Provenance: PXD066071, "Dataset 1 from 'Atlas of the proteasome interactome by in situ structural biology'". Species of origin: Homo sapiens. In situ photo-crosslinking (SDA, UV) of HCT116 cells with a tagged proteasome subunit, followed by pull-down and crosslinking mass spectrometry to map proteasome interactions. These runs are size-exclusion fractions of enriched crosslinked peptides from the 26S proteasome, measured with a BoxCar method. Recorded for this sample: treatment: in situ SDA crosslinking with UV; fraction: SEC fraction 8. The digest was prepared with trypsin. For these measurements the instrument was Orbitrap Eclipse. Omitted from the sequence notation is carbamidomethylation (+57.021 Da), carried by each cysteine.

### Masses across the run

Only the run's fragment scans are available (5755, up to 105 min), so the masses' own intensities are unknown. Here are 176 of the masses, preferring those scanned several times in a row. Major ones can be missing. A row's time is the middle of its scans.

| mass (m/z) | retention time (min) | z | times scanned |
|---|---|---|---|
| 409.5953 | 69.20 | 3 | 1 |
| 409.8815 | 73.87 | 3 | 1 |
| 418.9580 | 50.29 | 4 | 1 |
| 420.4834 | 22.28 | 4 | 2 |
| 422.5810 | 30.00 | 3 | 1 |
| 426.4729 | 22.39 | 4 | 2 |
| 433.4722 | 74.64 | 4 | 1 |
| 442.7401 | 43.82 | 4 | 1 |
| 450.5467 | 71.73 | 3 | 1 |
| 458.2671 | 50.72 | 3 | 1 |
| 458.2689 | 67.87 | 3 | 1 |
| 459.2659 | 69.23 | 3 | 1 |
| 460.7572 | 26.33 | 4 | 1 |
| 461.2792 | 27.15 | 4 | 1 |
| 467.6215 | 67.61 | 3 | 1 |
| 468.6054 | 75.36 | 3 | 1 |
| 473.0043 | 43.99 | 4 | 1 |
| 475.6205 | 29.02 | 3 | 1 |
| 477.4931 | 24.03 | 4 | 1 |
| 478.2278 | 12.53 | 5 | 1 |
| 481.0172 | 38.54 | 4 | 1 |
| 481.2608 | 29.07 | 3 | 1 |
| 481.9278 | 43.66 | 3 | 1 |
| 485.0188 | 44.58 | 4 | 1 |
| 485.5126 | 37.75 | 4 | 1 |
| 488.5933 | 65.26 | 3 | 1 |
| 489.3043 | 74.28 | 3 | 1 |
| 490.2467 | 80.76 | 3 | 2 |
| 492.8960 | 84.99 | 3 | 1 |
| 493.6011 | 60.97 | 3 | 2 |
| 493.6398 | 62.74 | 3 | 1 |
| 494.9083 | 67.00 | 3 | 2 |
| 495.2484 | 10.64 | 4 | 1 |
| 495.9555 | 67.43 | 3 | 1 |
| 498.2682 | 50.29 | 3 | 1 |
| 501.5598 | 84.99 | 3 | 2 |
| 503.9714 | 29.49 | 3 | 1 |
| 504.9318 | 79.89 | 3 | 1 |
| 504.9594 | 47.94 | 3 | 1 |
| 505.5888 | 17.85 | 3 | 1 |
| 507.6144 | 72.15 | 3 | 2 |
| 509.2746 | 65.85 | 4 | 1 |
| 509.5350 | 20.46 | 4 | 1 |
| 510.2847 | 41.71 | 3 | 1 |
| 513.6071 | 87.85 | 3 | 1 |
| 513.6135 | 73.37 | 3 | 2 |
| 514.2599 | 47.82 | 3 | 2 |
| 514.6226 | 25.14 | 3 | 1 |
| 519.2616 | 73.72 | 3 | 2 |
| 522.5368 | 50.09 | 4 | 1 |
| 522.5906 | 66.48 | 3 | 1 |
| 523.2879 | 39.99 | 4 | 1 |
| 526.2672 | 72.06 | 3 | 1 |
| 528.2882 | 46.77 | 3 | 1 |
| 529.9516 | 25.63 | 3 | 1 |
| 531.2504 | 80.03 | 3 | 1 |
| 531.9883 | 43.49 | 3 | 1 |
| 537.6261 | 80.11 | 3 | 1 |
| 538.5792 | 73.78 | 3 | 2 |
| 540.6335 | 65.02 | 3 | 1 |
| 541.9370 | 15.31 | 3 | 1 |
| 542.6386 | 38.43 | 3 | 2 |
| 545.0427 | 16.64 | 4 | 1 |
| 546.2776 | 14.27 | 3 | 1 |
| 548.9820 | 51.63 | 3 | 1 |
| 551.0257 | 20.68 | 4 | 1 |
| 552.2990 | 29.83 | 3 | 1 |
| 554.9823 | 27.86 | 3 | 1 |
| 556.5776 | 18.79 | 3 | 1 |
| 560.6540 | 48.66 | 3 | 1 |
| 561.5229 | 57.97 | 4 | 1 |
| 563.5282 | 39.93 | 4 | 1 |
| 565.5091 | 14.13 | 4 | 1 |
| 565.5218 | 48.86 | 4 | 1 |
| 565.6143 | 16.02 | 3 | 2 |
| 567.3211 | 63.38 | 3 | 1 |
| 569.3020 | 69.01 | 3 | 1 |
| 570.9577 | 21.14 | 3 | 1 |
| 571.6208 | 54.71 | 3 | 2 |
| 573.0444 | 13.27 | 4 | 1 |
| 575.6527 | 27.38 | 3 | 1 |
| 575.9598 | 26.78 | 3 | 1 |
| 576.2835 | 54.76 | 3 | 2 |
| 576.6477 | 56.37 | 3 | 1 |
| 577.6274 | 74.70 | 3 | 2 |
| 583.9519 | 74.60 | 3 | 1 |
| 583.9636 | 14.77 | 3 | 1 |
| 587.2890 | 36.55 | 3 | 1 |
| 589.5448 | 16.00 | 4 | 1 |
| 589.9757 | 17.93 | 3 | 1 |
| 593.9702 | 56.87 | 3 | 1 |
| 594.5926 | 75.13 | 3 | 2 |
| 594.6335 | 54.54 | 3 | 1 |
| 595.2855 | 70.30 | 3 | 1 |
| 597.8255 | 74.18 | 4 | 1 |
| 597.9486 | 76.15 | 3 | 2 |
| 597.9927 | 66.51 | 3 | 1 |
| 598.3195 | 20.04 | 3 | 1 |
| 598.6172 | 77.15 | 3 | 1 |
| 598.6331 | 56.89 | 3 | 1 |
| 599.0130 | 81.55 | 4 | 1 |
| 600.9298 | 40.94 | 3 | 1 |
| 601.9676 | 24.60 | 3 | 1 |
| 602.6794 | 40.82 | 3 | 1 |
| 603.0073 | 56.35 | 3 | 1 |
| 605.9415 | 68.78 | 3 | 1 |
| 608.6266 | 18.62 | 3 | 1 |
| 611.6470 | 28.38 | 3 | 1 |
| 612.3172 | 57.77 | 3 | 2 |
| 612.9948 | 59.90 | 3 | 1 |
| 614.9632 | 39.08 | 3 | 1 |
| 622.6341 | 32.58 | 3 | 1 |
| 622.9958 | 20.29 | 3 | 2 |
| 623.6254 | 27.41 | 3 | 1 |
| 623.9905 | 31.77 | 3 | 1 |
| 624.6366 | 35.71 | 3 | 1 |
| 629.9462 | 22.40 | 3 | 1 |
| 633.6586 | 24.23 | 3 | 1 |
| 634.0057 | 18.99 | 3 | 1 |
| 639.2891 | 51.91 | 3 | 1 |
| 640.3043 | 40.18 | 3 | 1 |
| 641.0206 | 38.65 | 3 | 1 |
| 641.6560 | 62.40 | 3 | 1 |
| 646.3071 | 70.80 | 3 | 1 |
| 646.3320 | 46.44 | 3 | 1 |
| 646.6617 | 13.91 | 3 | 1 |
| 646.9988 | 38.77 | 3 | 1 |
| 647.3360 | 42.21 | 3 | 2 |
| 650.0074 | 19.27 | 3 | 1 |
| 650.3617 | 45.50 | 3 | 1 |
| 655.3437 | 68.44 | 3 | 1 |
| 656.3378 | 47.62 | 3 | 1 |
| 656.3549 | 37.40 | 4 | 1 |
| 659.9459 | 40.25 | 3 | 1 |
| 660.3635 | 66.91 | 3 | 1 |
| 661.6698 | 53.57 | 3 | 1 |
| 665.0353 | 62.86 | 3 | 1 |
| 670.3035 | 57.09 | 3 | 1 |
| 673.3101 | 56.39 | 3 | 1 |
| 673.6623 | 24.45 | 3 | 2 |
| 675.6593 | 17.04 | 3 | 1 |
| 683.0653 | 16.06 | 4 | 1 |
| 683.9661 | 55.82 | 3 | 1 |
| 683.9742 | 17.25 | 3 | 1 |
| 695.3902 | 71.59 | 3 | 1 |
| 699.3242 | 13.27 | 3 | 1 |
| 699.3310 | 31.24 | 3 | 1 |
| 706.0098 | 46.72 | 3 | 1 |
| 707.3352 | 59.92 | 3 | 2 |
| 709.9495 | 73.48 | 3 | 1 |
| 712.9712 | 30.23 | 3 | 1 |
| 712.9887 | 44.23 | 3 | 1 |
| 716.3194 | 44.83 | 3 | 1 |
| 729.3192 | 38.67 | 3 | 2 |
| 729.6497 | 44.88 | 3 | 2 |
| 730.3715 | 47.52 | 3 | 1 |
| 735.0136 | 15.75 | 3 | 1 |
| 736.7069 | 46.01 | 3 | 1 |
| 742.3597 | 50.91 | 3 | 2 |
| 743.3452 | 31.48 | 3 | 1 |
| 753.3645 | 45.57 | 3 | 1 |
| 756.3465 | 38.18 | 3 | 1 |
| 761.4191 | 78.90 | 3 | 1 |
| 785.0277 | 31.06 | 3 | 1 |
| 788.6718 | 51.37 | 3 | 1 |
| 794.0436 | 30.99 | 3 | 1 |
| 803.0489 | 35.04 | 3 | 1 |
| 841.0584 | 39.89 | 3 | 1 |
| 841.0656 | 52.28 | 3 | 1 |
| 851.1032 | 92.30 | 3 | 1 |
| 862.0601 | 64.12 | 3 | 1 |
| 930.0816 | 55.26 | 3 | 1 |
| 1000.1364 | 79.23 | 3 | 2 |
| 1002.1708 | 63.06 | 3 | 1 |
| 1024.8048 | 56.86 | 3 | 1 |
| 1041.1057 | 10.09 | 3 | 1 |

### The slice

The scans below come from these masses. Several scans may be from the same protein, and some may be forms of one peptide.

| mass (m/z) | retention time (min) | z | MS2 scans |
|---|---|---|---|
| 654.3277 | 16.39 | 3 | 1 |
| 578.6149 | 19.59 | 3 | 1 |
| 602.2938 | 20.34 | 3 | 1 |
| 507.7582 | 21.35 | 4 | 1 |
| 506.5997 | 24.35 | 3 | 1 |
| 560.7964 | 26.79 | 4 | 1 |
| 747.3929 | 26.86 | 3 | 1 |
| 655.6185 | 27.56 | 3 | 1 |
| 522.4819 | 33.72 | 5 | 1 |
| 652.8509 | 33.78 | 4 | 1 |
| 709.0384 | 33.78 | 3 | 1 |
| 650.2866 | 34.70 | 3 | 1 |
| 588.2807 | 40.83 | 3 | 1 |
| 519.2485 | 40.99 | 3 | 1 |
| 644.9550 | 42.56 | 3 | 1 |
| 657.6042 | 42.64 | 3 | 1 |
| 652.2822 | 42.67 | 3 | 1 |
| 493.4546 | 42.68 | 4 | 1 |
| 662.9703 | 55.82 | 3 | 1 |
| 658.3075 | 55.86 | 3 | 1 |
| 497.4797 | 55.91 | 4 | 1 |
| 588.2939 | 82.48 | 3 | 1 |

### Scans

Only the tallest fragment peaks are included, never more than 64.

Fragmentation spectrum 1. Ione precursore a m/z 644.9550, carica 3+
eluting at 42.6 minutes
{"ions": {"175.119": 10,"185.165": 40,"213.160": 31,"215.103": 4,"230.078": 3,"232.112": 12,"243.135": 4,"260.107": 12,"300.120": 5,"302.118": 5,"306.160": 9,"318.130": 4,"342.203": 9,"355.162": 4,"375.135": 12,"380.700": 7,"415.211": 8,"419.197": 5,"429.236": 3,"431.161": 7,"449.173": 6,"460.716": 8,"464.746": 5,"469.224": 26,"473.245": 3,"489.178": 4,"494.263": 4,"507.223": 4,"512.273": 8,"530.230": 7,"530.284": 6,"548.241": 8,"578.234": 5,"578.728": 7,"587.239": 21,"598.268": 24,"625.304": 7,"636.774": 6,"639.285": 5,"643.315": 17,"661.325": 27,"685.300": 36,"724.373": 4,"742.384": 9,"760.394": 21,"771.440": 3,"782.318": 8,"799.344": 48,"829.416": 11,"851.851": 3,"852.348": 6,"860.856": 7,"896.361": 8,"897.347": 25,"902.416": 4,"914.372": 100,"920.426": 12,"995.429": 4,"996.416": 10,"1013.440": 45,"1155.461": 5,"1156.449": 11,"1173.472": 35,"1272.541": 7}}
Interpreted peaks:
m/z 175.119: y1+ +R
m/z 306.160: y2+ +M
m/z 469.224: y3+ +Y
m/z 598.268: y4+ +E
m/z 685.300: y5+ +S
m/z 799.344: y6+ +N
m/z 914.372: y7+ +D
m/z 1013.440: y8+ +V
m/z 507.223: y8++
m/z 1173.472: y9+ +C
m/z 587.239: y9++
m/z 1272.541: y10+ +V
m/z 636.774: y10++
m/z 860.856: y14++
m/z 213.160: b2+ +VL
m/z 342.203: b3+ +E
m/z 429.236: b4+ +S
m/z 530.284: b5+ +T
m/z 661.325: b6+ +M
m/z 760.394: b7+ +V
m/z 920.426: b8+ +C
m/z 782.318: y6-NH3+
m/z 896.361: y7-H2O+
m/z 897.347: y7-NH3+
m/z 449.173: y7-NH3++
m/z 995.429: y8-H2O+
m/z 996.416: y8-NH3+
m/z 1155.461: y9-H2O+
m/z 1156.449: y9-NH3+
m/z 578.234: y9-H2O++
m/z 578.728: y9-NH3++
m/z 851.851: y14-H2O++
m/z 852.348: y14-NH3++
m/z 512.273: b5-H2O+
m/z 643.315: b6-H2O+
m/z 742.384: b7-H2O+
m/z 902.416: b8-H2O+
m/z 185.165: a2+
m/z 639.285: precursor-NH3+++
m/z 215.103: int(VD)
m/z 230.078: int(DN)
m/z 232.112: int(VC-CO)
m/z 243.135: int(LE)
m/z 260.107: int(VC)
m/z 300.120: int(EST-H2O)
m/z 318.130: int(EST)
m/z 375.135: int(CVD)
m/z 419.197: int(STMV)
m/z 489.178: int(CVDN)
Possible peptides:
* VLESTMVCVDNSEYMR (99%)

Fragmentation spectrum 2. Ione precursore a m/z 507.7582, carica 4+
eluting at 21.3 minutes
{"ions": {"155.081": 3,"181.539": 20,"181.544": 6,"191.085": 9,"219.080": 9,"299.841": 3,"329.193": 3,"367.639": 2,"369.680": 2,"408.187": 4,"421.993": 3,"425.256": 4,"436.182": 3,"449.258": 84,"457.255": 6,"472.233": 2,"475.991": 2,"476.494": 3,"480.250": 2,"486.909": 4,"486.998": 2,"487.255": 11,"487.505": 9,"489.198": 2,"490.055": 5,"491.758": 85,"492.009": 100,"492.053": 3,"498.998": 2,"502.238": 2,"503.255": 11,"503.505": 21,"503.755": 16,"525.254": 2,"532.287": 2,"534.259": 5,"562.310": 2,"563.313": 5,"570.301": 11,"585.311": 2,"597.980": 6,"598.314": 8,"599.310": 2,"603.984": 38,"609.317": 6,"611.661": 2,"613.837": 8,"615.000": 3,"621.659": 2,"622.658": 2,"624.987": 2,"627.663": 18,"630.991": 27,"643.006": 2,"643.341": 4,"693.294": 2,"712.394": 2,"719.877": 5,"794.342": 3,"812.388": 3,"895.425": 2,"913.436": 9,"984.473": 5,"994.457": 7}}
Interpreted peaks:
m/z 329.193: y3+ +PGR
m/z 449.258: y8++
m/z 299.841: y8+++
m/z 563.313: y10++ +LD
m/z 613.837: y11++ +T
m/z 719.877: y13++ +PD
m/z 480.250: y13+++
m/z 532.287: y14+++ +R
m/z 570.301: y15+++ +N
m/z 603.984: y16+++ +T
m/z 627.663: y17+++ +A
m/z 219.080: b2+ +M[Oxidation]A
m/z 599.310: y5-NH3+
m/z 712.394: y6-NH3+
m/z 155.081: b2-CH4SO+
m/z 191.085: a2+
m/z 491.758: precursor-CH4SO++++
m/z 503.255: precursor-H2O++++
m/z 503.505: precursor-NH3++++
m/z 492.009: precursor-CH4SO++++ isotope
m/z 503.755: precursor-NH3++++ isotope
Possible peptides:
* M[Oxidation]ATNRPDTLDPALMRPGR (99%)

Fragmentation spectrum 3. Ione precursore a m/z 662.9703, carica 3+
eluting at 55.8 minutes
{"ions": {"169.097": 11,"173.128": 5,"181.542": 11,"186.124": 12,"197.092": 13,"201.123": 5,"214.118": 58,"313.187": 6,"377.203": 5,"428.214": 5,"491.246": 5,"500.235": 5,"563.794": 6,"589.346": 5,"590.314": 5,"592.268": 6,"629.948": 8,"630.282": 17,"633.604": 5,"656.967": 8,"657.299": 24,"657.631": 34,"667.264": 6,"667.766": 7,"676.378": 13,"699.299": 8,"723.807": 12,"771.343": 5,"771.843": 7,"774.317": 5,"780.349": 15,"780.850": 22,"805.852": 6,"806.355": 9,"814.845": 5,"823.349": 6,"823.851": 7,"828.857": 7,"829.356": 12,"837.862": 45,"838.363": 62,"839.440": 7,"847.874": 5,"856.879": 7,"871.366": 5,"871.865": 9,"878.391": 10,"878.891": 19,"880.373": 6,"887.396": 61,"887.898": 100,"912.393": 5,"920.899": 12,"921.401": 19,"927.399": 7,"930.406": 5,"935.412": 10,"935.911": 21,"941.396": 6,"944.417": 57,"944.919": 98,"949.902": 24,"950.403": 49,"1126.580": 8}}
Interpreted peaks:
m/z 377.203: y3+ +TEK
m/z 491.246: y4+ +N
m/z 590.314: y5+ +V
m/z 667.264: y11++
m/z 723.807: y12++ +I
m/z 780.349: y13++ +I
m/z 837.862: y14++ +D
m/z 887.396: y15++ +V
m/z 944.417: y16++ +N
m/z 629.948: y16+++
m/z 214.118: b2+ +VN
m/z 313.187: b3+ +V
m/z 428.214: b4+ +D
m/z 771.343: y13-H2O++
m/z 828.857: y14-H2O++
m/z 829.356: y14-NH3++
m/z 878.391: y15-H2O++
m/z 878.891: y15-NH3++
m/z 935.412: y16-H2O++
m/z 935.911: y16-NH3++
m/z 197.092: b2-NH3+
m/z 186.124: a2+
m/z 656.967: precursor-H2O+++
m/z 657.299: precursor-NH3+++
m/z 630.282: y16+++ isotope
m/z 657.631: precursor-NH3+++ isotope
m/z 667.766: y11++ isotope
m/z 771.843: y13-H2O++ isotope
m/z 780.850: y13++ isotope
m/z 838.363: y14++ isotope
m/z 887.898: y15++ isotope
m/z 944.919: y16++ isotope
Possible peptides:
* VNVDIINFGEEEVNTEK, carrying a calcium ion in place of two protons (+37.947 Da) at an undetermined site (90%)

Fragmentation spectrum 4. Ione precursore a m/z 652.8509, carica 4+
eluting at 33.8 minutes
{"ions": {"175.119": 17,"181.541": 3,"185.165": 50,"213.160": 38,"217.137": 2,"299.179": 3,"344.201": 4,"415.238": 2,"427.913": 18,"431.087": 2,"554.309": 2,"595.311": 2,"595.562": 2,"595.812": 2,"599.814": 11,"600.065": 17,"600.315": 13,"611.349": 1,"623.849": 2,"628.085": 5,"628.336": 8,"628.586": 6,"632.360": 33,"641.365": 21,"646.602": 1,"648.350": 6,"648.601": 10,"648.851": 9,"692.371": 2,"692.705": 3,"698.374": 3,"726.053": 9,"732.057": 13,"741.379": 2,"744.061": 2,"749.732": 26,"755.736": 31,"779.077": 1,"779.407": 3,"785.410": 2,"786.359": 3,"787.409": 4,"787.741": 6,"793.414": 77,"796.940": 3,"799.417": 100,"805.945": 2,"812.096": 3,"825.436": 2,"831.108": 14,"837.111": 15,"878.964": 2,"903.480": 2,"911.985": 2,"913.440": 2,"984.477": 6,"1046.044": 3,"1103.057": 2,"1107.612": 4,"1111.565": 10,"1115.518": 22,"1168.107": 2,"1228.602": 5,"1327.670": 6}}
Interpreted peaks:
m/z 175.119: y1+ +R
m/z 641.365: y11++
m/z 427.913: y11+++
m/z 805.945: y14++ +TLD
m/z 911.985: y16++ +PD
m/z 698.374: y18+++ +NR
m/z 732.057: y19+++ +T
m/z 755.736: y20+++ +A
m/z 799.417: y21+++ +M
m/z 599.814: y21++++
m/z 837.111: y22+++ +L
m/z 628.085: y22++++
m/z 213.160: b2+ +VL
m/z 344.201: b3+ +M
m/z 415.238: b4+ +A
m/z 1327.670: b12+
m/z 812.096: b22+++
m/z 632.360: y11-H2O++
m/z 796.940: y14-H2O++
m/z 903.480: y16-NH3++
m/z 185.165: a2+
m/z 648.350: precursor-H2O++++
m/z 648.601: precursor-NH3++++
m/z 600.065: y21++++ isotope
m/z 600.315: y21++++ 2nd isotope
m/z 628.336: y22++++ isotope
m/z 628.586: y22++++ 2nd isotope
m/z 648.851: precursor-NH3++++ isotope
Possible peptides:
* VLMATNRPDTLDPALMRPGRLDR (90%)

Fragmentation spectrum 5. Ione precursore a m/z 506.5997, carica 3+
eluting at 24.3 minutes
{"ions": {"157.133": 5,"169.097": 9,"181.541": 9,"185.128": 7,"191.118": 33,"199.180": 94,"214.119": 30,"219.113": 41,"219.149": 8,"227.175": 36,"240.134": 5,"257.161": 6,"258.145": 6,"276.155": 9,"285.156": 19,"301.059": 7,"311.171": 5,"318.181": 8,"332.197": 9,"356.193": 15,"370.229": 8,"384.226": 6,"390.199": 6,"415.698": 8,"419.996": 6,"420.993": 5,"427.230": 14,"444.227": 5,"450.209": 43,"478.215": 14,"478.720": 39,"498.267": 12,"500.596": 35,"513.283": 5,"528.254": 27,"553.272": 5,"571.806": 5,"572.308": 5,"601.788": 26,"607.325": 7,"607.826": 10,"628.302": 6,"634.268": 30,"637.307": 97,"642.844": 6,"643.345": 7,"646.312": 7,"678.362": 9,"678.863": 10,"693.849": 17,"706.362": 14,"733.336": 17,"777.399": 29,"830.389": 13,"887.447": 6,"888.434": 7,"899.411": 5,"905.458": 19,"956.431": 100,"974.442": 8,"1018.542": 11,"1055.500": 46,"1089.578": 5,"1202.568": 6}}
Interpreted peaks:
m/z 276.155: y2+ +EK
m/z 390.199: y3+ +N
m/z 634.268: y5+ +ED
m/z 733.336: y6+ +V
m/z 830.389: y7+ +P
m/z 415.698: y7++
m/z 974.442: y9+ +GS
m/z 646.312: y12++ +AFV
m/z 227.175: b2+ +II
m/z 258.145: y2-H2O+
m/z 899.411: y8-H2O+
m/z 450.209: y8-H2O++
m/z 956.431: y9-H2O+
m/z 478.720: y9-H2O++
m/z 1055.500: y10-H2O+
m/z 528.254: y10-H2O++
m/z 1202.568: y11-H2O+
m/z 601.788: y11-H2O++
m/z 637.307: y12-H2O++
m/z 693.849: y13-H2O++
m/z 199.180: a2+
m/z 500.596: precursor-H2O+++
m/z 157.133: int(IA-CO)
m/z 185.128: int(IA)
m/z 191.118: int(AF-CO)
m/z 219.113: int(AF)
m/z 318.181: int(AFV)
m/z 332.197: int(IAF)
Possible peptides:
* IIAFVGSPVEDNEK (99%)

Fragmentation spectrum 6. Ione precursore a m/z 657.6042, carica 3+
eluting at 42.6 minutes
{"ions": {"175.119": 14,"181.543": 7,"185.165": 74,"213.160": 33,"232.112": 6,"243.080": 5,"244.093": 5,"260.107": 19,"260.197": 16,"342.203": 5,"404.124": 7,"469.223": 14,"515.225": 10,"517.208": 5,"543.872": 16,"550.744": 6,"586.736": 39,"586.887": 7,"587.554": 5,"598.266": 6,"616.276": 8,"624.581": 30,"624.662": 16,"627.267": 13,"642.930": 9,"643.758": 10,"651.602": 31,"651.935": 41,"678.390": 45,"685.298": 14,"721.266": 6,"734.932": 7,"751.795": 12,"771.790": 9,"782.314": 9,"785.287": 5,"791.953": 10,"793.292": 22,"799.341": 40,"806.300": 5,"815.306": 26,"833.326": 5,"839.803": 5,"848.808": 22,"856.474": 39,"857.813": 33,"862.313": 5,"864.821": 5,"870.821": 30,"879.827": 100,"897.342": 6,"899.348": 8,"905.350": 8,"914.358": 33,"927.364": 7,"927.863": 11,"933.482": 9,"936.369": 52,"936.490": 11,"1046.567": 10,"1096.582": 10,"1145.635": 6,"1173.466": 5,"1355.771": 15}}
Interpreted peaks: none made
Possible peptides: no confident match

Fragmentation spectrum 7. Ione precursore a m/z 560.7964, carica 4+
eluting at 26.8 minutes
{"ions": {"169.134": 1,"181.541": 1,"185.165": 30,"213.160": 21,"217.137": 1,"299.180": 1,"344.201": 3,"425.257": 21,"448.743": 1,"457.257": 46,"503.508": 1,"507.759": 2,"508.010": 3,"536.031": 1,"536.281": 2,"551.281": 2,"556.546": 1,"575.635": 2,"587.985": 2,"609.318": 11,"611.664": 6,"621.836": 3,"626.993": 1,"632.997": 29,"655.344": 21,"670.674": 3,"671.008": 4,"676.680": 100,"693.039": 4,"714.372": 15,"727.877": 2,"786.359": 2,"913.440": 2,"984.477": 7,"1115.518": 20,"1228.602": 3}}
Relative to scan 4, the neutral mass is about 368.22 Da lighter. Shared peaks include scan 4's b2+ and b3+. Shifted by that mass, divided by the ion's charge: scan 4's y11++ to 457.257 (y8++ here), y14++ to 621.836 (y11++ here), y16++ to 727.877 (y13++ here), y18+++ to 575.635 (y15+++ here), y19+++ to 609.318 (y16+++ here).
Interpreted peaks:
m/z 457.257: y8++
m/z 621.836: y11++ +TLD
m/z 727.877: y13++ +PD
m/z 575.635: y15+++ +NR
m/z 609.318: y16+++ +T
m/z 632.997: y17+++ +A
m/z 676.680: y18+++ +M
m/z 507.759: y18++++
m/z 714.372: y19+++ +L
m/z 536.031: y19++++
m/z 213.160: b2+ +VL
m/z 344.201: b3+ +M
m/z 425.257: y8-CH4SO++
m/z 448.743: y8-NH3++
m/z 185.165: a2+
m/z 556.546: precursor-NH3++++
m/z 508.010: y18++++ isotope
m/z 536.281: y19++++ isotope
Possible peptides:
* VLMATNRPDTLDPALM[Oxidation]RPGR (90%)

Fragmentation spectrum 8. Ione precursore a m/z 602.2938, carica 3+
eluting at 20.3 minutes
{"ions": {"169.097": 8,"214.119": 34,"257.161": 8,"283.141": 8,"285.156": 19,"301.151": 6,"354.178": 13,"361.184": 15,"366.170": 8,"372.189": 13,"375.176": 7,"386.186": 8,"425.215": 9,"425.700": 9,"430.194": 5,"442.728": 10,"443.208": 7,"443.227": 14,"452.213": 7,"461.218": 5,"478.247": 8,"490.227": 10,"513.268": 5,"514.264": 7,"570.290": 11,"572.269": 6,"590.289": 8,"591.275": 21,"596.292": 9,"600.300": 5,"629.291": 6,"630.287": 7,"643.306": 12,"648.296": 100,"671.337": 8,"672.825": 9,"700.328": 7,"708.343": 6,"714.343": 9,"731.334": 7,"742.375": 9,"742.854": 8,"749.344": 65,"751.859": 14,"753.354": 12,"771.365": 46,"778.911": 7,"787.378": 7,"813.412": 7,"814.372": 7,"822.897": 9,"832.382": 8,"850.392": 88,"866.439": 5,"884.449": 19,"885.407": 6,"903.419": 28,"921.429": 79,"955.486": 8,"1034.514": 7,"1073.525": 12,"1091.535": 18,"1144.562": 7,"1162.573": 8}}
Interpreted peaks:
m/z 361.184: y3+ +GER
m/z 490.227: y4+ +E
m/z 591.275: y5+ +T
m/z 648.296: y6+ +G
m/z 749.344: y7+ +T
m/z 375.176: y7++
m/z 850.392: y8+ +T
m/z 425.700: y8++
m/z 921.429: y9+ +A
m/z 461.218: y9++
m/z 1034.514: y10+ +I
m/z 1091.535: y11+ +G
m/z 1162.573: y12+ +A
m/z 214.119: b3+ +AAA
m/z 285.156: b4+ +A
m/z 372.189: b5+ +S
m/z 443.227: b6+ +A
m/z 514.264: b7+ +A
m/z 643.306: b8+ +E
m/z 714.343: b9+ +A
m/z 771.365: b10+ +G
m/z 884.449: b11+ +I
m/z 955.486: b12+ +A
m/z 630.287: y6-H2O+
m/z 731.334: y7-H2O+
m/z 366.170: y7-H2O++
m/z 832.382: y8-H2O+
m/z 903.419: y9-H2O+
m/z 452.213: y9-H2O++
m/z 1073.525: y11-H2O+
m/z 1144.562: y12-H2O+
m/z 672.825: y14-H2O++
m/z 708.343: y15-H2O++
m/z 751.859: y16-H2O++
m/z 787.378: y17-H2O++
m/z 822.897: y18-H2O++
m/z 354.178: b5-H2O+
m/z 425.215: b6-H2O+
m/z 753.354: b10-H2O+
m/z 866.439: b11-H2O+
m/z 257.161: a4+
m/z 596.292: precursor-H2O+++
m/z 301.151: int(AAAS)
Possible peptides:
* AAAASAAEAGIATTGTEGER (99%)

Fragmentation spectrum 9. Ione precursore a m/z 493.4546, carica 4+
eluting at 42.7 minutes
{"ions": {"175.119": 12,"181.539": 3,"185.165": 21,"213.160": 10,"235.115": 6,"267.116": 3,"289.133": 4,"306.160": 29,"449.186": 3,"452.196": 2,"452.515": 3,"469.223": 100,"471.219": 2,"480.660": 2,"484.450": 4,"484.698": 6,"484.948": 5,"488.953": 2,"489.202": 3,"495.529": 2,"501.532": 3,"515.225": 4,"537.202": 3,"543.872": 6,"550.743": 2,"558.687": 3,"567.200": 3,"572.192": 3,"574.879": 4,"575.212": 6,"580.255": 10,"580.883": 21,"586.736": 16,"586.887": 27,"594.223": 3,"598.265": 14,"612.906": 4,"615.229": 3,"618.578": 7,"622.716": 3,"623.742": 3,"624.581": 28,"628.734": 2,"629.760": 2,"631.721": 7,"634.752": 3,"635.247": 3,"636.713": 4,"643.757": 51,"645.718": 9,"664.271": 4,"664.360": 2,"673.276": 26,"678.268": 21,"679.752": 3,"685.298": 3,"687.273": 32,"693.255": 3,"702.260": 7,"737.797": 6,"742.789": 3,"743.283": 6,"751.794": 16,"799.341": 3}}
Interpreted peaks:
m/z 175.119: y1+ +R
m/z 306.160: y2+ +M
m/z 469.223: y3+ +Y
m/z 235.115: y3++
m/z 598.265: y4+ +E
m/z 685.298: y5+ +S
m/z 799.341: y6+ +N
m/z 213.160: b2+ +VL
m/z 289.133: y2-NH3+
m/z 452.196: y3-NH3+
m/z 580.255: y4-H2O+
m/z 185.165: a2+
m/z 488.953: precursor-H2O++++
m/z 489.202: precursor-NH3++++
Possible peptides:
* VLESTMVCVDNSEYMR + a calcium ion in place of two protons (+37.947 Da) (site open) (40%)
* none of these (60%)

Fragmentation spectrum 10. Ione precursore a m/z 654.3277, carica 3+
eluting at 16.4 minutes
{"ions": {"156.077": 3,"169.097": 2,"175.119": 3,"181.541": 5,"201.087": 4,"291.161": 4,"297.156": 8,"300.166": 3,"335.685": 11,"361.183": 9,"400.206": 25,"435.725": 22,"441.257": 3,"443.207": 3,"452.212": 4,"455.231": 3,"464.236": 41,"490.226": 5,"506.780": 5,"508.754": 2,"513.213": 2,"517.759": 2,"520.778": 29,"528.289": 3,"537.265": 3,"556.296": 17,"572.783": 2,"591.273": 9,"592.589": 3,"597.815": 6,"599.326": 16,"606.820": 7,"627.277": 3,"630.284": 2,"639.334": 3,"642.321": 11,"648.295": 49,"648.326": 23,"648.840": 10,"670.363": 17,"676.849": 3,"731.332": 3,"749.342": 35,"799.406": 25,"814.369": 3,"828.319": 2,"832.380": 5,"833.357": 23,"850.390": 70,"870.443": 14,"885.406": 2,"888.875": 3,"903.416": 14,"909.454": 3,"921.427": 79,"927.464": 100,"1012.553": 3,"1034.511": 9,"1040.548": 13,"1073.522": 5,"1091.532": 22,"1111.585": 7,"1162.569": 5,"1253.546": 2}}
Against scan 8, the neutral mass is about 156.10 Da heavier. Recurring here: that scan's y5+, y6+, y7+, y8+, y9+, y10+, y11+ and y12+. Moved by the same mass: scan 8's b4+ to 441.257 (b5+ here), b5+ to 528.289 (b6+ here), b6+ to 599.326 (b7+ here), b7+ to 670.363 (b8+ here), b8+ to 799.406 (b9+ here).
Interpreted peaks:
m/z 175.119: y1+ +R
m/z 361.183: y3+ +GE
m/z 490.226: y4+ +E
m/z 591.273: y5+ +T
m/z 648.295: y6+ +G
m/z 749.342: y7+ +T
m/z 850.390: y8+ +T
m/z 921.427: y9+ +A
m/z 1034.511: y10+ +I
m/z 517.759: y10++
m/z 1091.532: y11+ +G
m/z 1162.569: y12+ +A
m/z 441.257: b5+
m/z 528.289: b6+ +S
m/z 599.326: b7+ +A
m/z 300.166: b7++
m/z 670.363: b8+ +A
m/z 335.685: b8++
m/z 799.406: b9+ +E
m/z 400.206: b9++
m/z 870.443: b10+ +A
m/z 435.725: b10++
m/z 927.464: b11+ +G
m/z 464.236: b11++
m/z 1040.548: b12+ +I
m/z 520.778: b12++
m/z 1111.585: b13+ +A
m/z 556.296: b13++
m/z 606.820: b14++ +T
m/z 630.284: y6-H2O+
m/z 731.332: y7-H2O+
m/z 832.380: y8-H2O+
m/z 833.357: y8-NH3+
m/z 903.416: y9-H2O+
m/z 452.212: y9-H2O++
m/z 508.754: y10-H2O++
m/z 1073.522: y11-H2O+
m/z 537.265: y11-H2O++
m/z 572.783: y12-H2O++
m/z 291.161: b7-H2O++
m/z 909.454: b11-H2O+
m/z 455.231: b11-H2O++
m/z 597.815: b14-H2O++
m/z 676.849: b16-H2O++
m/z 1012.553: a12+
m/z 648.326: precursor-H2O+++
m/z 201.087: int(AE)
Possible peptides:
* RAAAASAAEAGIATTGTEGER (99%)

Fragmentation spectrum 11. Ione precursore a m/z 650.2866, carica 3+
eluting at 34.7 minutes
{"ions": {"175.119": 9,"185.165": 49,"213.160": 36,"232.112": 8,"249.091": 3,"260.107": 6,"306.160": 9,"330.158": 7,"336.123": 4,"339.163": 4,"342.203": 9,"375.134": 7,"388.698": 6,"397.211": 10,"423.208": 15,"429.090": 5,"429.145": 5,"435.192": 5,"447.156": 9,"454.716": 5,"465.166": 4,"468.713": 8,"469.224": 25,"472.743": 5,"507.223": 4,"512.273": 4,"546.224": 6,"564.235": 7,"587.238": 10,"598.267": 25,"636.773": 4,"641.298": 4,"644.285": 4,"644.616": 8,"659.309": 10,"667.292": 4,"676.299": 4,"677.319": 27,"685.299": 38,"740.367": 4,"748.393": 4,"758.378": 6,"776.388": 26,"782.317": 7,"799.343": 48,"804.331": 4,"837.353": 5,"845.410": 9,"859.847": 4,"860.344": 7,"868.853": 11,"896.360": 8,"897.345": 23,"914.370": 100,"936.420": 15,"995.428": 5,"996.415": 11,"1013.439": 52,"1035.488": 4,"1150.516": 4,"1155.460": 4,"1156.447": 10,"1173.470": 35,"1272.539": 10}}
Relative to scan 1, the neutral mass is about 15.99 Da heavier. Recurring here: scan 1's y6+, y7+, y8+, y8++, y9+, y9++, y10+ and y10++. Moved by the same mass, divided by the ion's charge: scan 1's b6+ to 677.319, b7+ to 776.388, b8+ to 936.420, y14++ to 868.853.
Interpreted peaks:
m/z 175.119: y1+ +R
m/z 306.160: y2+ +M
m/z 469.224: y3+ +Y
m/z 598.267: y4+ +E
m/z 685.299: y5+ +S
m/z 799.343: y6+ +N
m/z 914.370: y7+ +D
m/z 1013.439: y8+ +V
m/z 507.223: y8++
m/z 1173.470: y9+ +C
m/z 587.238: y9++
m/z 1272.539: y10+ +V
m/z 636.773: y10++
m/z 804.331: y13++ +STM[Oxidation]
m/z 868.853: y14++ +E
m/z 213.160: b2+ +VL
m/z 342.203: b3+ +E
m/z 677.319: b6+ +STM[Oxidation]
m/z 776.388: b7+ +V
m/z 936.420: b8+ +C
m/z 1035.488: b9+ +V
m/z 1150.516: b10+ +D
m/z 667.292: y5-H2O+
m/z 782.317: y6-NH3+
m/z 896.360: y7-H2O+
m/z 897.345: y7-NH3+
m/z 995.428: y8-H2O+
m/z 996.415: y8-NH3+
m/z 1155.460: y9-H2O+
m/z 1156.447: y9-NH3+
m/z 859.847: y14-H2O++
m/z 860.344: y14-NH3++
m/z 512.273: b5-H2O+
m/z 659.309: b6-H2O+
m/z 758.378: b7-H2O+
m/z 185.165: a2+
m/z 748.393: a7+
m/z 644.285: precursor-H2O+++
m/z 644.616: precursor-NH3+++
m/z 232.112: int(VC-CO)
m/z 249.091: int(TM[Oxidation])
m/z 260.107: int(VC)
m/z 336.123: int(STM[Oxidation])
m/z 375.134: int(CVD)
m/z 435.192: int(STM[Oxidation]V)
m/z 465.166: int(ESTM[Oxidation])
Possible peptides:
* VLESTM[Oxidation]VCVDNSEYMR (99%)

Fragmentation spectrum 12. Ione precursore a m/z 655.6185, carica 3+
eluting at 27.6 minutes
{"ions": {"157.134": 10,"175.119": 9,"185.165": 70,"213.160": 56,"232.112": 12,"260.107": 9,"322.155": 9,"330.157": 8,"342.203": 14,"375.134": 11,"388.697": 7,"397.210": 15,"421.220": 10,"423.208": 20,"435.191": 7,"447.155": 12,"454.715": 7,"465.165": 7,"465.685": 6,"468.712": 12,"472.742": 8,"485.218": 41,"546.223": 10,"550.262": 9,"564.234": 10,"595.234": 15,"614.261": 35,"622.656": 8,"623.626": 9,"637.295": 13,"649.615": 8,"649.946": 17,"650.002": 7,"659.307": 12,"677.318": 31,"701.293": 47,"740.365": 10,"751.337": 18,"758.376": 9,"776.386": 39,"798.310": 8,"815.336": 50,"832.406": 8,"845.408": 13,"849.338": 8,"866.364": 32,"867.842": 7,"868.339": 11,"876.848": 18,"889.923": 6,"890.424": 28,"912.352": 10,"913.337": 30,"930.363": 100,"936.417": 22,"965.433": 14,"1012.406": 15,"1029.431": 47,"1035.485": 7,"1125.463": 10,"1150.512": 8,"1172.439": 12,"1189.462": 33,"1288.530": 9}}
Relative to scan 11, this peptide measures about 16.00 Da heavier. Recurring here: scan 11's b2+, b3+, b6+, b7+, b8+, b9+, b10+ and y1+. Moved by the same mass: scan 11's y2+ to 322.155, y3+ to 485.218, y4+ to 614.261, y5+ to 701.293, y6+ to 815.336.
Interpreted peaks:
m/z 175.119: y1+ +R
m/z 322.155: y2+ +M[Oxidation]
m/z 485.218: y3+ +Y
m/z 614.261: y4+ +E
m/z 701.293: y5+ +S
m/z 815.336: y6+ +N
m/z 930.363: y7+ +D
m/z 465.685: y7++
m/z 1029.431: y8+ +V
m/z 1189.462: y9+ +C
m/z 595.234: y9++
m/z 1288.530: y10+ +V
m/z 876.848: y14++
m/z 213.160: b2+ +VL
m/z 342.203: b3+ +E
m/z 677.318: b6+ +STM[Oxidation]
m/z 776.386: b7+ +V
m/z 936.417: b8+ +C
m/z 1035.485: b9+ +V
m/z 1150.512: b10+ +D
m/z 421.220: y3-CH4SO+
m/z 550.262: y4-CH4SO+
m/z 637.295: y5-CH4SO+
m/z 751.337: y6-CH4SO+
m/z 798.310: y6-NH3+
m/z 866.364: y7-CH4SO+
m/z 912.352: y7-H2O+
m/z 913.337: y7-NH3+
m/z 965.433: y8-CH4SO+
m/z 1012.406: y8-NH3+
m/z 1125.463: y9-CH4SO+
m/z 1172.439: y9-NH3+
m/z 867.842: y14-H2O++
m/z 868.339: y14-NH3++
m/z 659.307: b6-H2O+
m/z 758.376: b7-H2O+
m/z 185.165: a2+
m/z 649.615: precursor-H2O+++
m/z 649.946: precursor-NH3+++
m/z 232.112: int(VC-CO)
m/z 260.107: int(VC)
m/z 375.134: int(CVD)
m/z 435.191: int(STM[Oxidation]V)
m/z 465.165: int(ESTM[Oxidation])
Possible peptides:
* VLESTM[Oxidation]VCVDNSEYM[Oxidation]R (99%)

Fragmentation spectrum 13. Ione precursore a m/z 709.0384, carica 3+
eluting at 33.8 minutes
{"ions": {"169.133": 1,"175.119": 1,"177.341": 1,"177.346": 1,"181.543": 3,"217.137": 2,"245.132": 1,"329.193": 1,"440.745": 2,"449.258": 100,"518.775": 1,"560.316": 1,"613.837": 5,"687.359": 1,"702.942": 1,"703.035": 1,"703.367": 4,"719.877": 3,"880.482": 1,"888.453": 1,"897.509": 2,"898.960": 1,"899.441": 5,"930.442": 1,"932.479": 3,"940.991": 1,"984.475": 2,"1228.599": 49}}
Relative to scan 2, the neutral mass is about 97.09 Da heavier. Shared peaks include that scan's y3+, y8++, y11++ and y13++.
Interpreted peaks:
m/z 175.119: y1+ +R
m/z 329.193: y3+ +PG
m/z 897.509: y8+
m/z 449.258: y8++
m/z 613.837: y11++ +TLD
m/z 719.877: y13++ +PD
m/z 940.991: y17++
m/z 245.132: b2+ +LM
m/z 687.359: b6+
m/z 899.441: b8+ +PD
m/z 1228.599: b11+ +TLD
m/z 898.960: b16++
m/z 880.482: y8-NH3+
m/z 440.745: y8-NH3++
m/z 932.479: y17-NH3++
m/z 217.137: a2+
m/z 703.035: precursor-H2O+++
m/z 703.367: precursor-NH3+++
Possible peptides:
* LMATNRPDTLDPALMRPGR (90%)

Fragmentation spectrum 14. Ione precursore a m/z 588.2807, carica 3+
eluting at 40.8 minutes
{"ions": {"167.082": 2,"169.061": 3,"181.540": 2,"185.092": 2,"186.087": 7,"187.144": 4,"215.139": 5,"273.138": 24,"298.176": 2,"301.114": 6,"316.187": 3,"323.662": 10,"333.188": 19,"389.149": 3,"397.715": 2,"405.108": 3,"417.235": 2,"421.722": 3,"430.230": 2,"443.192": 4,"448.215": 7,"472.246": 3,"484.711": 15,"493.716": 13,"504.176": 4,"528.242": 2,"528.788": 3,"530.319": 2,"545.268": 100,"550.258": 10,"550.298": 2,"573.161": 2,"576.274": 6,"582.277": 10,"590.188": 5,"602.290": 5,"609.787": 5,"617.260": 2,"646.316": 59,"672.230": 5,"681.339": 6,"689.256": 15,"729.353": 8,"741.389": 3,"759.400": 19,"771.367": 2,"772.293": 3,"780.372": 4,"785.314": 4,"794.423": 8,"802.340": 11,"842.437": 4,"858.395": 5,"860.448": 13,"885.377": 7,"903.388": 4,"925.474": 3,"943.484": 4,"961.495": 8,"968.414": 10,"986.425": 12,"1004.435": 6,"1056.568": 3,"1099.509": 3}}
Interpreted peaks:
m/z 333.188: y3+ +TGR
m/z 448.215: y4+ +D
m/z 545.268: y5+ +P
m/z 273.138: y5++
m/z 646.316: y6+ +T
m/z 323.662: y6++
m/z 759.400: y7+ +L
m/z 860.448: y8+ +T
m/z 961.495: y9+ +T
m/z 186.087: b2+ +AN
m/z 301.114: b3+ +D
m/z 590.188: b5+ +CE
m/z 689.256: b6+ +V
m/z 802.340: b7+ +L
m/z 903.388: b8+ +T
m/z 1004.435: b9+ +T
m/z 528.242: y5-NH3+
m/z 741.389: y7-H2O+
m/z 842.437: y8-H2O+
m/z 421.722: y8-H2O++
m/z 943.484: y9-H2O+
m/z 472.246: y9-H2O++
m/z 1056.568: y10-H2O+
m/z 528.788: y10-H2O++
m/z 780.372: y14-H2O++
m/z 169.061: b2-NH3+
m/z 573.161: b5-NH3+
m/z 672.230: b6-NH3+
m/z 785.314: b7-NH3+
m/z 885.377: b8-H2O+
m/z 986.425: b9-H2O+
m/z 1099.509: b10-H2O+
m/z 582.277: precursor-H2O+++
m/z 187.144: int(LT-CO)
m/z 215.139: int(LT)
m/z 298.176: int(LTT-H2O)
m/z 316.187: int(LTT)
m/z 389.149: int(CEV)
m/z 405.108: int(DCE)
m/z 417.235: int(TTLT)
m/z 504.176: int(DCEV)
Possible peptides:
* ANDCEVLTTLTPDTGR (99%)

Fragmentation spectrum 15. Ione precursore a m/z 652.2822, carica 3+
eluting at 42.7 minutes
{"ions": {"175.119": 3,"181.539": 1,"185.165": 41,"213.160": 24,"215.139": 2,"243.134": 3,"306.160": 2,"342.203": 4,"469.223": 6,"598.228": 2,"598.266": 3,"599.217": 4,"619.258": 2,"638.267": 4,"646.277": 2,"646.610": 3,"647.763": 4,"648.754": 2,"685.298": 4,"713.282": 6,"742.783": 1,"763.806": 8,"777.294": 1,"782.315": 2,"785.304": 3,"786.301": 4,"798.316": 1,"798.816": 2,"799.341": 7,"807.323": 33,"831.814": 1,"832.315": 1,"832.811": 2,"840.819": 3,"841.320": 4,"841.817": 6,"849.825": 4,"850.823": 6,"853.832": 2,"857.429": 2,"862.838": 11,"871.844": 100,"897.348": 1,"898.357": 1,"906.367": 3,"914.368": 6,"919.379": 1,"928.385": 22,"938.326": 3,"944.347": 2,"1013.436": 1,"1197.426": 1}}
Compared with scan 1, this peptide measures about 21.98 Da heavier. Shared peaks include scan 1's b2+, b3+, y1+, y2+, y3+, y4+, y5+ and y6+. Moved by the same mass, divided by the ion's charge: scan 1's y9++ to 598.228, y10++ to 647.763, y14++ to 871.844.
Interpreted peaks:
m/z 175.119: y1+ +R
m/z 306.160: y2+ +M
m/z 469.223: y3+ +Y
m/z 598.266: y4+ +E
m/z 685.298: y5+ +S
m/z 799.341: y6+ +N
m/z 598.228: y9++ +CVD[Cation:Na]
m/z 647.763: y10++ +V
m/z 713.282: y11++ +M
m/z 763.806: y12++ +T
m/z 807.323: y13++ +S
m/z 871.844: y14++ +E
m/z 928.385: y15++ +L
m/z 619.258: y15+++
m/z 213.160: b2+ +VL
m/z 342.203: b3+ +E
m/z 782.315: y6-NH3+
m/z 798.316: y13-H2O++
m/z 798.816: y13-NH3++
m/z 862.838: y14-H2O++
m/z 919.379: y15-H2O++
m/z 185.165: a2+
m/z 646.277: precursor-H2O+++
m/z 646.610: precursor-NH3+++
m/z 215.139: int(LE-CO)
m/z 243.134: int(LE)
Possible peptides:
* VLESTMVCVDNSEYMR and a sodium ion in place of a proton (+21.982 Da), position not fixed by the fragments (90%)

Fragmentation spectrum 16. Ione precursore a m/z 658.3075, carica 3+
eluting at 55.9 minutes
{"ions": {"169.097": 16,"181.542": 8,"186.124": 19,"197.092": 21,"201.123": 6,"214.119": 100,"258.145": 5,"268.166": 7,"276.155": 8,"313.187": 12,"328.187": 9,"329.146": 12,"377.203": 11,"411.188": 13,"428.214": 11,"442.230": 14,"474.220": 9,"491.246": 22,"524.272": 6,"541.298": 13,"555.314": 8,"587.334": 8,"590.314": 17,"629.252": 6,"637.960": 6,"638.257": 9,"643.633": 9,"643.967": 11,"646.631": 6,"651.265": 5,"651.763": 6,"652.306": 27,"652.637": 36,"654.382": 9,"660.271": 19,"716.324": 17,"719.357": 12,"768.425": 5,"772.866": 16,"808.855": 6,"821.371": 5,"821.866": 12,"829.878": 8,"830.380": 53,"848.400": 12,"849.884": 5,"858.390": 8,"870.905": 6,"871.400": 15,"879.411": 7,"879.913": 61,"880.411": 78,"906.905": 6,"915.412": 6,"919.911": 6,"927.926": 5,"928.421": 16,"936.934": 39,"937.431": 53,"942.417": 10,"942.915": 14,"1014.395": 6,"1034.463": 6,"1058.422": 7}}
Relative to scan 3, the neutral mass is about 13.99 Da lighter. The peaks in common include that scan's b2+, b3+, b4+, y3+, y4+ and y5+. Moved by the same mass, divided by the ion's charge: that scan's y11++ to 660.271, y15++ to 880.411, y16++ to 937.431.
Interpreted peaks:
m/z 276.155: y2+ +EK
m/z 377.203: y3+ +T
m/z 491.246: y4+ +N
m/z 590.314: y5+ +V
m/z 719.357: y6+ +E
m/z 848.400: y7+ +E
m/z 1058.422: y9+ +GE[Cation:Al]
m/z 660.271: y11++ +NF
m/z 880.411: y15++
m/z 937.431: y16++ +N
m/z 214.119: b2+ +VN
m/z 313.187: b3+ +V
m/z 428.214: b4+ +D
m/z 541.298: b5+ +I
m/z 654.382: b6+ +I
m/z 768.425: b7+ +N
m/z 258.145: y2-H2O+
m/z 474.220: y4-NH3+
m/z 651.265: y11-H2O++
m/z 651.763: y11-NH3++
m/z 821.866: y14-H2O++
m/z 871.400: y15-H2O++
m/z 928.421: y16-H2O++
m/z 197.092: b2-NH3+
m/z 411.188: b4-NH3+
m/z 524.272: b5-NH3+
m/z 186.124: a2+
m/z 652.306: precursor-H2O+++
m/z 652.637: precursor-NH3+++
m/z 328.187: int(VDI)
m/z 329.146: int(NVD)
m/z 442.230: int(NVDI)
Possible peptides:
* VNVDIINFGEEEVNTEK with an aluminium ion in place of three protons (+23.958 Da) (unlocalised) (90%)

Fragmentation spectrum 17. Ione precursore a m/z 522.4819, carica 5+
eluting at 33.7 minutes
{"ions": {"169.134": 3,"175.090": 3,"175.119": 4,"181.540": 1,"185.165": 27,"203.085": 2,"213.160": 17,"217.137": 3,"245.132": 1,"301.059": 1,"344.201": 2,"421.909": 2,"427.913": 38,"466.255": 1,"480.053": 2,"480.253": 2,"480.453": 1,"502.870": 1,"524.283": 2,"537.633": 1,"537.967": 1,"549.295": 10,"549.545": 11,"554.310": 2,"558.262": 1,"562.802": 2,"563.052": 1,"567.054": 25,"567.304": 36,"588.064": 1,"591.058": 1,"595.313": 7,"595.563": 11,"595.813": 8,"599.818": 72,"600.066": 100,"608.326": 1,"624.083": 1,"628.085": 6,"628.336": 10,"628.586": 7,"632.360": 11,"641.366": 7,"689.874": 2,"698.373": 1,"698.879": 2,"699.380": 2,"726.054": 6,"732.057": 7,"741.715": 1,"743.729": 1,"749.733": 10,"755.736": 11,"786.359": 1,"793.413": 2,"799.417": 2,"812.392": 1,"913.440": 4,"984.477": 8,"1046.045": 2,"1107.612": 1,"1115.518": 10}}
The same neutral mass as scan 4, at another charge and at about the same time. Recurring here: scan 4's b3+, y1+, y11++, y11+++, y18+++, y19+++, y20+++ and y21+++.
Interpreted peaks:
m/z 175.119: y1+ +R
m/z 641.366: y11++
m/z 427.913: y11+++
m/z 698.879: y12++ +D
m/z 466.255: y12+++
m/z 537.633: y14+++ +TL
m/z 608.326: y16+++ +PD
m/z 698.373: y18+++ +NR
m/z 732.057: y19+++ +T
m/z 755.736: y20+++ +A
m/z 799.417: y21+++ +M
m/z 480.053: y21^5
m/z 213.160: b2+ +VL
m/z 344.201: b3+ +M
m/z 632.360: y11-H2O++
m/z 689.874: y12-H2O++
m/z 185.165: a2+
m/z 480.253: y21^5 isotope
m/z 480.453: y21^5 2nd isotope
m/z 537.967: y14+++ isotope
m/z 699.380: y12++ isotope
Possible peptides:
* VLMATNRPDTLDPALMRPGRLDR (90%)

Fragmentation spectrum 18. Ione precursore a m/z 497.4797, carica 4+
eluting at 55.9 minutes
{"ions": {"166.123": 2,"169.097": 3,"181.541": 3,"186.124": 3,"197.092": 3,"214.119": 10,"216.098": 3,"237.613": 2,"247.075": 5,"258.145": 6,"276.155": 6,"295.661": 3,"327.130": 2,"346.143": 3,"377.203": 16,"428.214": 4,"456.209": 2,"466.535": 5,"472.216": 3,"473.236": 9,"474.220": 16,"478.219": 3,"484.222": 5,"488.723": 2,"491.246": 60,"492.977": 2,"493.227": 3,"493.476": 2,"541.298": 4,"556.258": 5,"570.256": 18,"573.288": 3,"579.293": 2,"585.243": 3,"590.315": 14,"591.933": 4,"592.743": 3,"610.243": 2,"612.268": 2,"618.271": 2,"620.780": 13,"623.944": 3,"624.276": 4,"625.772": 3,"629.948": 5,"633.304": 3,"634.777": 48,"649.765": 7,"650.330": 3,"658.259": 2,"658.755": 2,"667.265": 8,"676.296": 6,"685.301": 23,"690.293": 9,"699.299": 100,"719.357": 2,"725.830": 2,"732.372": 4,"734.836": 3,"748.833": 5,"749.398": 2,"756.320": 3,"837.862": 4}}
The same neutral mass as scan 3, in a different charge state and at about the same time. Recurring here: scan 3's b2+, b4+, y3+, y4+, y5+, y11++ and y14++.
Interpreted peaks:
m/z 276.155: y2+ +EK
m/z 377.203: y3+ +T
m/z 491.246: y4+ +N
m/z 590.315: y5+ +V
m/z 295.661: y5++
m/z 719.357: y6+ +E
m/z 610.243: y10++
m/z 667.265: y11++ +N
m/z 837.862: y14++ +DII
m/z 214.119: b2+ +VN
m/z 428.214: b4+ +VD
m/z 541.298: b5+ +I
m/z 258.145: y2-H2O+
m/z 473.236: y4-H2O+
m/z 474.220: y4-NH3+
m/z 237.613: y4-NH3++
m/z 573.288: y5-NH3+
m/z 658.259: y11-H2O++
m/z 658.755: y11-NH3++
m/z 197.092: b2-NH3+
m/z 186.124: a2+
m/z 492.977: precursor-H2O++++
m/z 493.227: precursor-NH3++++
m/z 493.476: precursor-NH3++++ isotope
Possible peptides:
* VNVDIINFGEEEVNTEK and a calcium ion in place of two protons (+37.947 Da), position not fixed by the fragments (90%)

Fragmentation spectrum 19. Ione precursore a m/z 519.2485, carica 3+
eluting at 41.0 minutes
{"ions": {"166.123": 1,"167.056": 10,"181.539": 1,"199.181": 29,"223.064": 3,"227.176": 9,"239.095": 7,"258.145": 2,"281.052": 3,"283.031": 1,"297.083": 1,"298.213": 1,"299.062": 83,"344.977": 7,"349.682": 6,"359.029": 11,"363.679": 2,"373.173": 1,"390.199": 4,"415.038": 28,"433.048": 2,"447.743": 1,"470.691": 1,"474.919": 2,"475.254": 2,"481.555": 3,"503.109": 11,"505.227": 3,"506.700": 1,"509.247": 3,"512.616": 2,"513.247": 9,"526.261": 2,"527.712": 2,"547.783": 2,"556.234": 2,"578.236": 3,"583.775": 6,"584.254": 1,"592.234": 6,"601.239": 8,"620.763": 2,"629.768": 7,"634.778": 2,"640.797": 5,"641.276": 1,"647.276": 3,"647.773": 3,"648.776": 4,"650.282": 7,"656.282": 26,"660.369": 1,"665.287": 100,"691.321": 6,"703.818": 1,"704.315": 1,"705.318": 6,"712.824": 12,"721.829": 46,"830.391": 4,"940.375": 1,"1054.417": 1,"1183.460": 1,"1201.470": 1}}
Against scan 5, the neutral mass is about 37.95 Da heavier. The peaks in common include that scan's b2+ and y3+. Moved by the same mass, divided by the ion's charge: scan 5's y12++ to 665.287.
Interpreted peaks:
m/z 390.199: y3+ +NEK
m/z 505.227: y4+ +D
m/z 506.700: y9++
m/z 556.234: y10++ +V
m/z 629.768: y11++ +F
m/z 665.287: y12++ +A
m/z 721.829: y13++ +I
m/z 481.555: y13+++
m/z 227.176: b2+ +II
m/z 298.213: b3+ +A
m/z 258.145: y2-H2O+
m/z 373.173: y3-NH3+
m/z 620.763: y11-H2O++
m/z 656.282: y12-H2O++
m/z 712.824: y13-H2O++
m/z 199.181: a2+
m/z 513.247: precursor-H2O+++
Possible peptides:
* IIAFVGSPVEDNEK plus a calcium ion in place of two protons (+37.947 Da), site not determined (90%)

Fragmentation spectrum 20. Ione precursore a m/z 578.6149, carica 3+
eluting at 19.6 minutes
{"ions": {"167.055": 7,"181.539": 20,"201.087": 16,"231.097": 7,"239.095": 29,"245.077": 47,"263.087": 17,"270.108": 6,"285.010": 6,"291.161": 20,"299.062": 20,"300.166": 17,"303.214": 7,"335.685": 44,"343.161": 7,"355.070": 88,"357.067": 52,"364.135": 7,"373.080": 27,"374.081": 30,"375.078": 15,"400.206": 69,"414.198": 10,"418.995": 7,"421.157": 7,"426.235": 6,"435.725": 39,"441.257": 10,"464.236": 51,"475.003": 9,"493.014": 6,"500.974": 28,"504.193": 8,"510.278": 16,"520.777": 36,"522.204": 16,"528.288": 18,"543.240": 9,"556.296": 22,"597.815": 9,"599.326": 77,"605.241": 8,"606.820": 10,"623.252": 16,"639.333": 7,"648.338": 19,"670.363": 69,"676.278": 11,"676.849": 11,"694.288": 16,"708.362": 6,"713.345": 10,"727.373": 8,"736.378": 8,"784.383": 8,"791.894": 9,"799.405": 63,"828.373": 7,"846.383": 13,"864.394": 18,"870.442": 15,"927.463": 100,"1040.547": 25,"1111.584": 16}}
Interpreted peaks:
m/z 263.087: y2+ +ED
m/z 364.135: y3+ +T
m/z 421.157: y4+ +G
m/z 522.204: y5+ +T
m/z 623.252: y6+ +T
m/z 694.288: y7+ +A
m/z 864.394: y9+ +GI
m/z 441.257: b5+
m/z 528.288: b6+ +S
m/z 599.326: b7+ +A
m/z 300.166: b7++
m/z 670.363: b8+ +A
m/z 335.685: b8++
m/z 799.405: b9+ +E
m/z 400.206: b9++
m/z 870.442: b10+ +A
m/z 435.725: b10++
m/z 927.463: b11+ +G
m/z 464.236: b11++
m/z 1040.547: b12+ +I
m/z 520.777: b12++
m/z 1111.584: b13+ +A
m/z 556.296: b13++
m/z 606.820: b14++ +T
m/z 736.378: b17++ +TGT
m/z 245.077: y2-H2O+
m/z 504.193: y5-H2O+
m/z 605.241: y6-H2O+
m/z 676.278: y7-H2O+
m/z 846.383: y9-H2O+
m/z 510.278: b6-H2O+
m/z 291.161: b7-H2O++
m/z 597.815: b14-H2O++
m/z 648.338: b15-H2O++
m/z 676.849: b16-H2O++
m/z 727.373: b17-H2O++
m/z 791.894: b18-H2O++
m/z 201.087: int(AE)
m/z 231.097: int(TE)
m/z 343.161: int(AAEA)
Possible peptides:
* RAAAASAAEAGIATTGTED (99%)

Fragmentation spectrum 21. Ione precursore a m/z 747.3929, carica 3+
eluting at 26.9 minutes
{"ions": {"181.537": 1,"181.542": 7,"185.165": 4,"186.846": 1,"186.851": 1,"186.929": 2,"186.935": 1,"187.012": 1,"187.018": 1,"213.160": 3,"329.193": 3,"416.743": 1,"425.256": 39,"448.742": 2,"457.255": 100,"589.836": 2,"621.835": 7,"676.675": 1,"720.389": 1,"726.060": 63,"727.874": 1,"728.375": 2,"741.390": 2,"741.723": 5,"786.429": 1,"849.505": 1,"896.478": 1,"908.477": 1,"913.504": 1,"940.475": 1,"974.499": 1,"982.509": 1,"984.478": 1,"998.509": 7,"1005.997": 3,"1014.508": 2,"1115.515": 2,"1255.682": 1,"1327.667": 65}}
Same neutral mass as scan 7, in a different charge state and at about the same time. Shared peaks include scan 7's b2+, y8++, y11++, y13++ and y18+++.
Interpreted peaks:
m/z 329.193: y3+ +PGR
m/z 913.504: y8+
m/z 457.255: y8++
m/z 621.835: y11++ +TLD
m/z 727.874: y13++ +PD
m/z 1014.508: y18++
m/z 676.675: y18+++
m/z 213.160: b2+ +VL
m/z 786.429: b7+
m/z 998.509: b9+ +PD
m/z 1327.667: b12+ +TLD
m/z 849.505: y8-CH4SO+
m/z 896.478: y8-NH3+
m/z 425.256: y8-CH4SO++
m/z 448.742: y8-NH3++
m/z 589.836: y11-CH4SO++
m/z 940.475: y17-NH3++
m/z 982.509: y18-CH4SO++
m/z 1005.997: y18-NH3++
m/z 185.165: a2+
m/z 726.060: precursor-CH4SO+++
m/z 741.390: precursor-H2O+++
m/z 741.723: precursor-NH3+++
m/z 728.375: y13++ isotope
Possible peptides:
* VLMATNRPDTLDPALM[Oxidation]RPGR (90%)

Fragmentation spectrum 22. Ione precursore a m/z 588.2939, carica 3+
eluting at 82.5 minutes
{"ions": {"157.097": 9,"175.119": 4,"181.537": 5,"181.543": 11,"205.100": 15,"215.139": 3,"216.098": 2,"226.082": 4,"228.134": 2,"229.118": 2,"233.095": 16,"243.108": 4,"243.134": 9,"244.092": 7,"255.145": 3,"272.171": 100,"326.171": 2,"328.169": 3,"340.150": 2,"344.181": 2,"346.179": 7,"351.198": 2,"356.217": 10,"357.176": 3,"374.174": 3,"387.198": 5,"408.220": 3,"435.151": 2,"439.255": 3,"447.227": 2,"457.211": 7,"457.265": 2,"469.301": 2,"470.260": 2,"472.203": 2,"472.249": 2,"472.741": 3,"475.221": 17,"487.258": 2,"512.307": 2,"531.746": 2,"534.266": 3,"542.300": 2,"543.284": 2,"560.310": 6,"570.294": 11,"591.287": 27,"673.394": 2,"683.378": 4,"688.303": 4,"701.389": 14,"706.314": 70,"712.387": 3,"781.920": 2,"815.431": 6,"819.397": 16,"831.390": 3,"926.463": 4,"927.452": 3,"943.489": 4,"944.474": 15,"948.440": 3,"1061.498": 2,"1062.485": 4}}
Interpreted peaks:
m/z 175.119: y1+ +R
m/z 272.171: y2+ +P
m/z 387.198: y3+ +D
m/z 534.266: y4+ +F
m/z 591.287: y5+ +G
m/z 706.314: y6+ +D
m/z 819.397: y7+ +L
m/z 948.440: y8+ +Q[Deamidated]
m/z 1062.485: y9+ +N
m/z 531.746: y9++
m/z 233.095: b2+ +TM
m/z 346.179: b3+ +L
m/z 475.221: b4+ +E
m/z 701.389: b6+ +LI
m/z 815.431: b7+ +N
m/z 944.474: b8+ +Q[Deamidated]
m/z 255.145: y2-NH3+
m/z 688.303: y6-H2O+
m/z 328.169: b3-H2O+
m/z 457.211: b4-H2O+
m/z 570.294: b5-H2O+
m/z 683.378: b6-H2O+
m/z 926.463: b8-H2O+
m/z 927.452: b8-NH3+
m/z 205.100: a2+
m/z 447.227: a4+
m/z 673.394: a6+
m/z 215.139: int(LE-CO)
m/z 216.098: int(NQ[Deamidated]-CO)
m/z 228.134: int(IN)
m/z 229.118: int(LD)
m/z 243.134: int(LE)
m/z 244.092: int(NQ[Deamidated])
m/z 356.217: int(LEL)
m/z 357.176: int(INQ[Deamidated])
m/z 374.174: int(MLE)
m/z 435.151: int(DGFD)
m/z 469.301: int(LELI)
m/z 470.260: int(ELIN)
m/z 472.203: int(NQ[Deamidated]LD)
m/z 487.258: int(MLEL)
Possible peptides:
* TMLELINQ[Deamidated]LDGFDPR (99%)

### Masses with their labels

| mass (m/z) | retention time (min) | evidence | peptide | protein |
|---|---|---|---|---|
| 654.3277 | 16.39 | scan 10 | RAAAASAAEAGIATTGTEGER | a variant or close relative of PSMD4 |
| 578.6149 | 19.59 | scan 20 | RAAAASAAEAGIATTGTED | PSMD4 |
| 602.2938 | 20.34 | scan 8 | AAAASAAEAGIATTGTEGER | a variant or close relative of PSMD4 |
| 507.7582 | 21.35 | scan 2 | M[Oxidation]ATNRPDTLDPALMRPGR | PSMC2 |
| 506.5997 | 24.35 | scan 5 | IIAFVGSPVEDNEK | PSMD4 |
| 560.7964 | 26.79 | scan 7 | VLMATNRPDTLDPALM[Oxidation]RPGR | PSMC2 |
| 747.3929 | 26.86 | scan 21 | VLMATNRPDTLDPALM[Oxidation]RPGR | PSMC2 |
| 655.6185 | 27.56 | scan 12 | VLESTM[Oxidation]VCVDNSEYM[Oxidation]R | PSMD4 |
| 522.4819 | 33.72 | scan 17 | VLMATNRPDTLDPALMRPGRLDR | PSMC2 |
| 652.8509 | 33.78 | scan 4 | VLMATNRPDTLDPALMRPGRLDR | PSMC2 |
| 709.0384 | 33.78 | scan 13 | LMATNRPDTLDPALMRPGR | PSMC2 |
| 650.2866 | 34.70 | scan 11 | VLESTM[Oxidation]VCVDNSEYMR | PSMD4 |
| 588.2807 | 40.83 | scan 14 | ANDCEVLTTLTPDTGR | PSMD4 |
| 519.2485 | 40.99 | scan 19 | IIAFVGSPVEDNEK, carrying a calcium ion in place of two protons (+37.947 Da) at an undetermined site | PSMD4 |
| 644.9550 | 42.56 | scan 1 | VLESTMVCVDNSEYMR | PSMD4 |
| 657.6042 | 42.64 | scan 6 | no label | - |
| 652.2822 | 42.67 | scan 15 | VLESTMVCVDNSEYMR with a sodium ion in place of a proton (+21.982 Da); the site is not settled | PSMD4 |
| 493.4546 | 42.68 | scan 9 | VLESTMVCVDNSEYMR with a calcium ion in place of two protons (+37.947 Da) (unlocalised) (only a guess) | PSMD4, if the peptide is right |
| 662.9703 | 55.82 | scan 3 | VNVDIINFGEEEVNTEK + a calcium ion in place of two protons (+37.947 Da) (site open) | PSMD4 (or a close relative) |
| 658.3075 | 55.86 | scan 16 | VNVDIINFGEEEVNTEK plus an aluminium ion in place of three protons (+23.958 Da), site not determined | PSMD4 (or a close relative) |
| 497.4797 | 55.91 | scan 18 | VNVDIINFGEEEVNTEK and a calcium ion in place of two protons (+37.947 Da), position not fixed by the fragments | PSMD4 (or a close relative) |
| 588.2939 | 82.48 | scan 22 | TMLELINQ[Deamidated]LDGFDPR | PSMC2 |

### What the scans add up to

- Scans 1, 3, 5, 8, 10, 11, 12, 14, 15, 16, 18, 19 and 20: 7 peptides of 26S proteasome non-ATPase regulatory subunit 4 (PSMD4, P55036) or of its close relatives. Scan 9 may belong here too.
- Scans 2, 4, 7, 13, 17, 21 and 22: 5 peptides of 26S proteasome regulatory subunit 7 (PSMC2, P35998). These scans cover residues 298-312 and 317-339 of its 433 residues.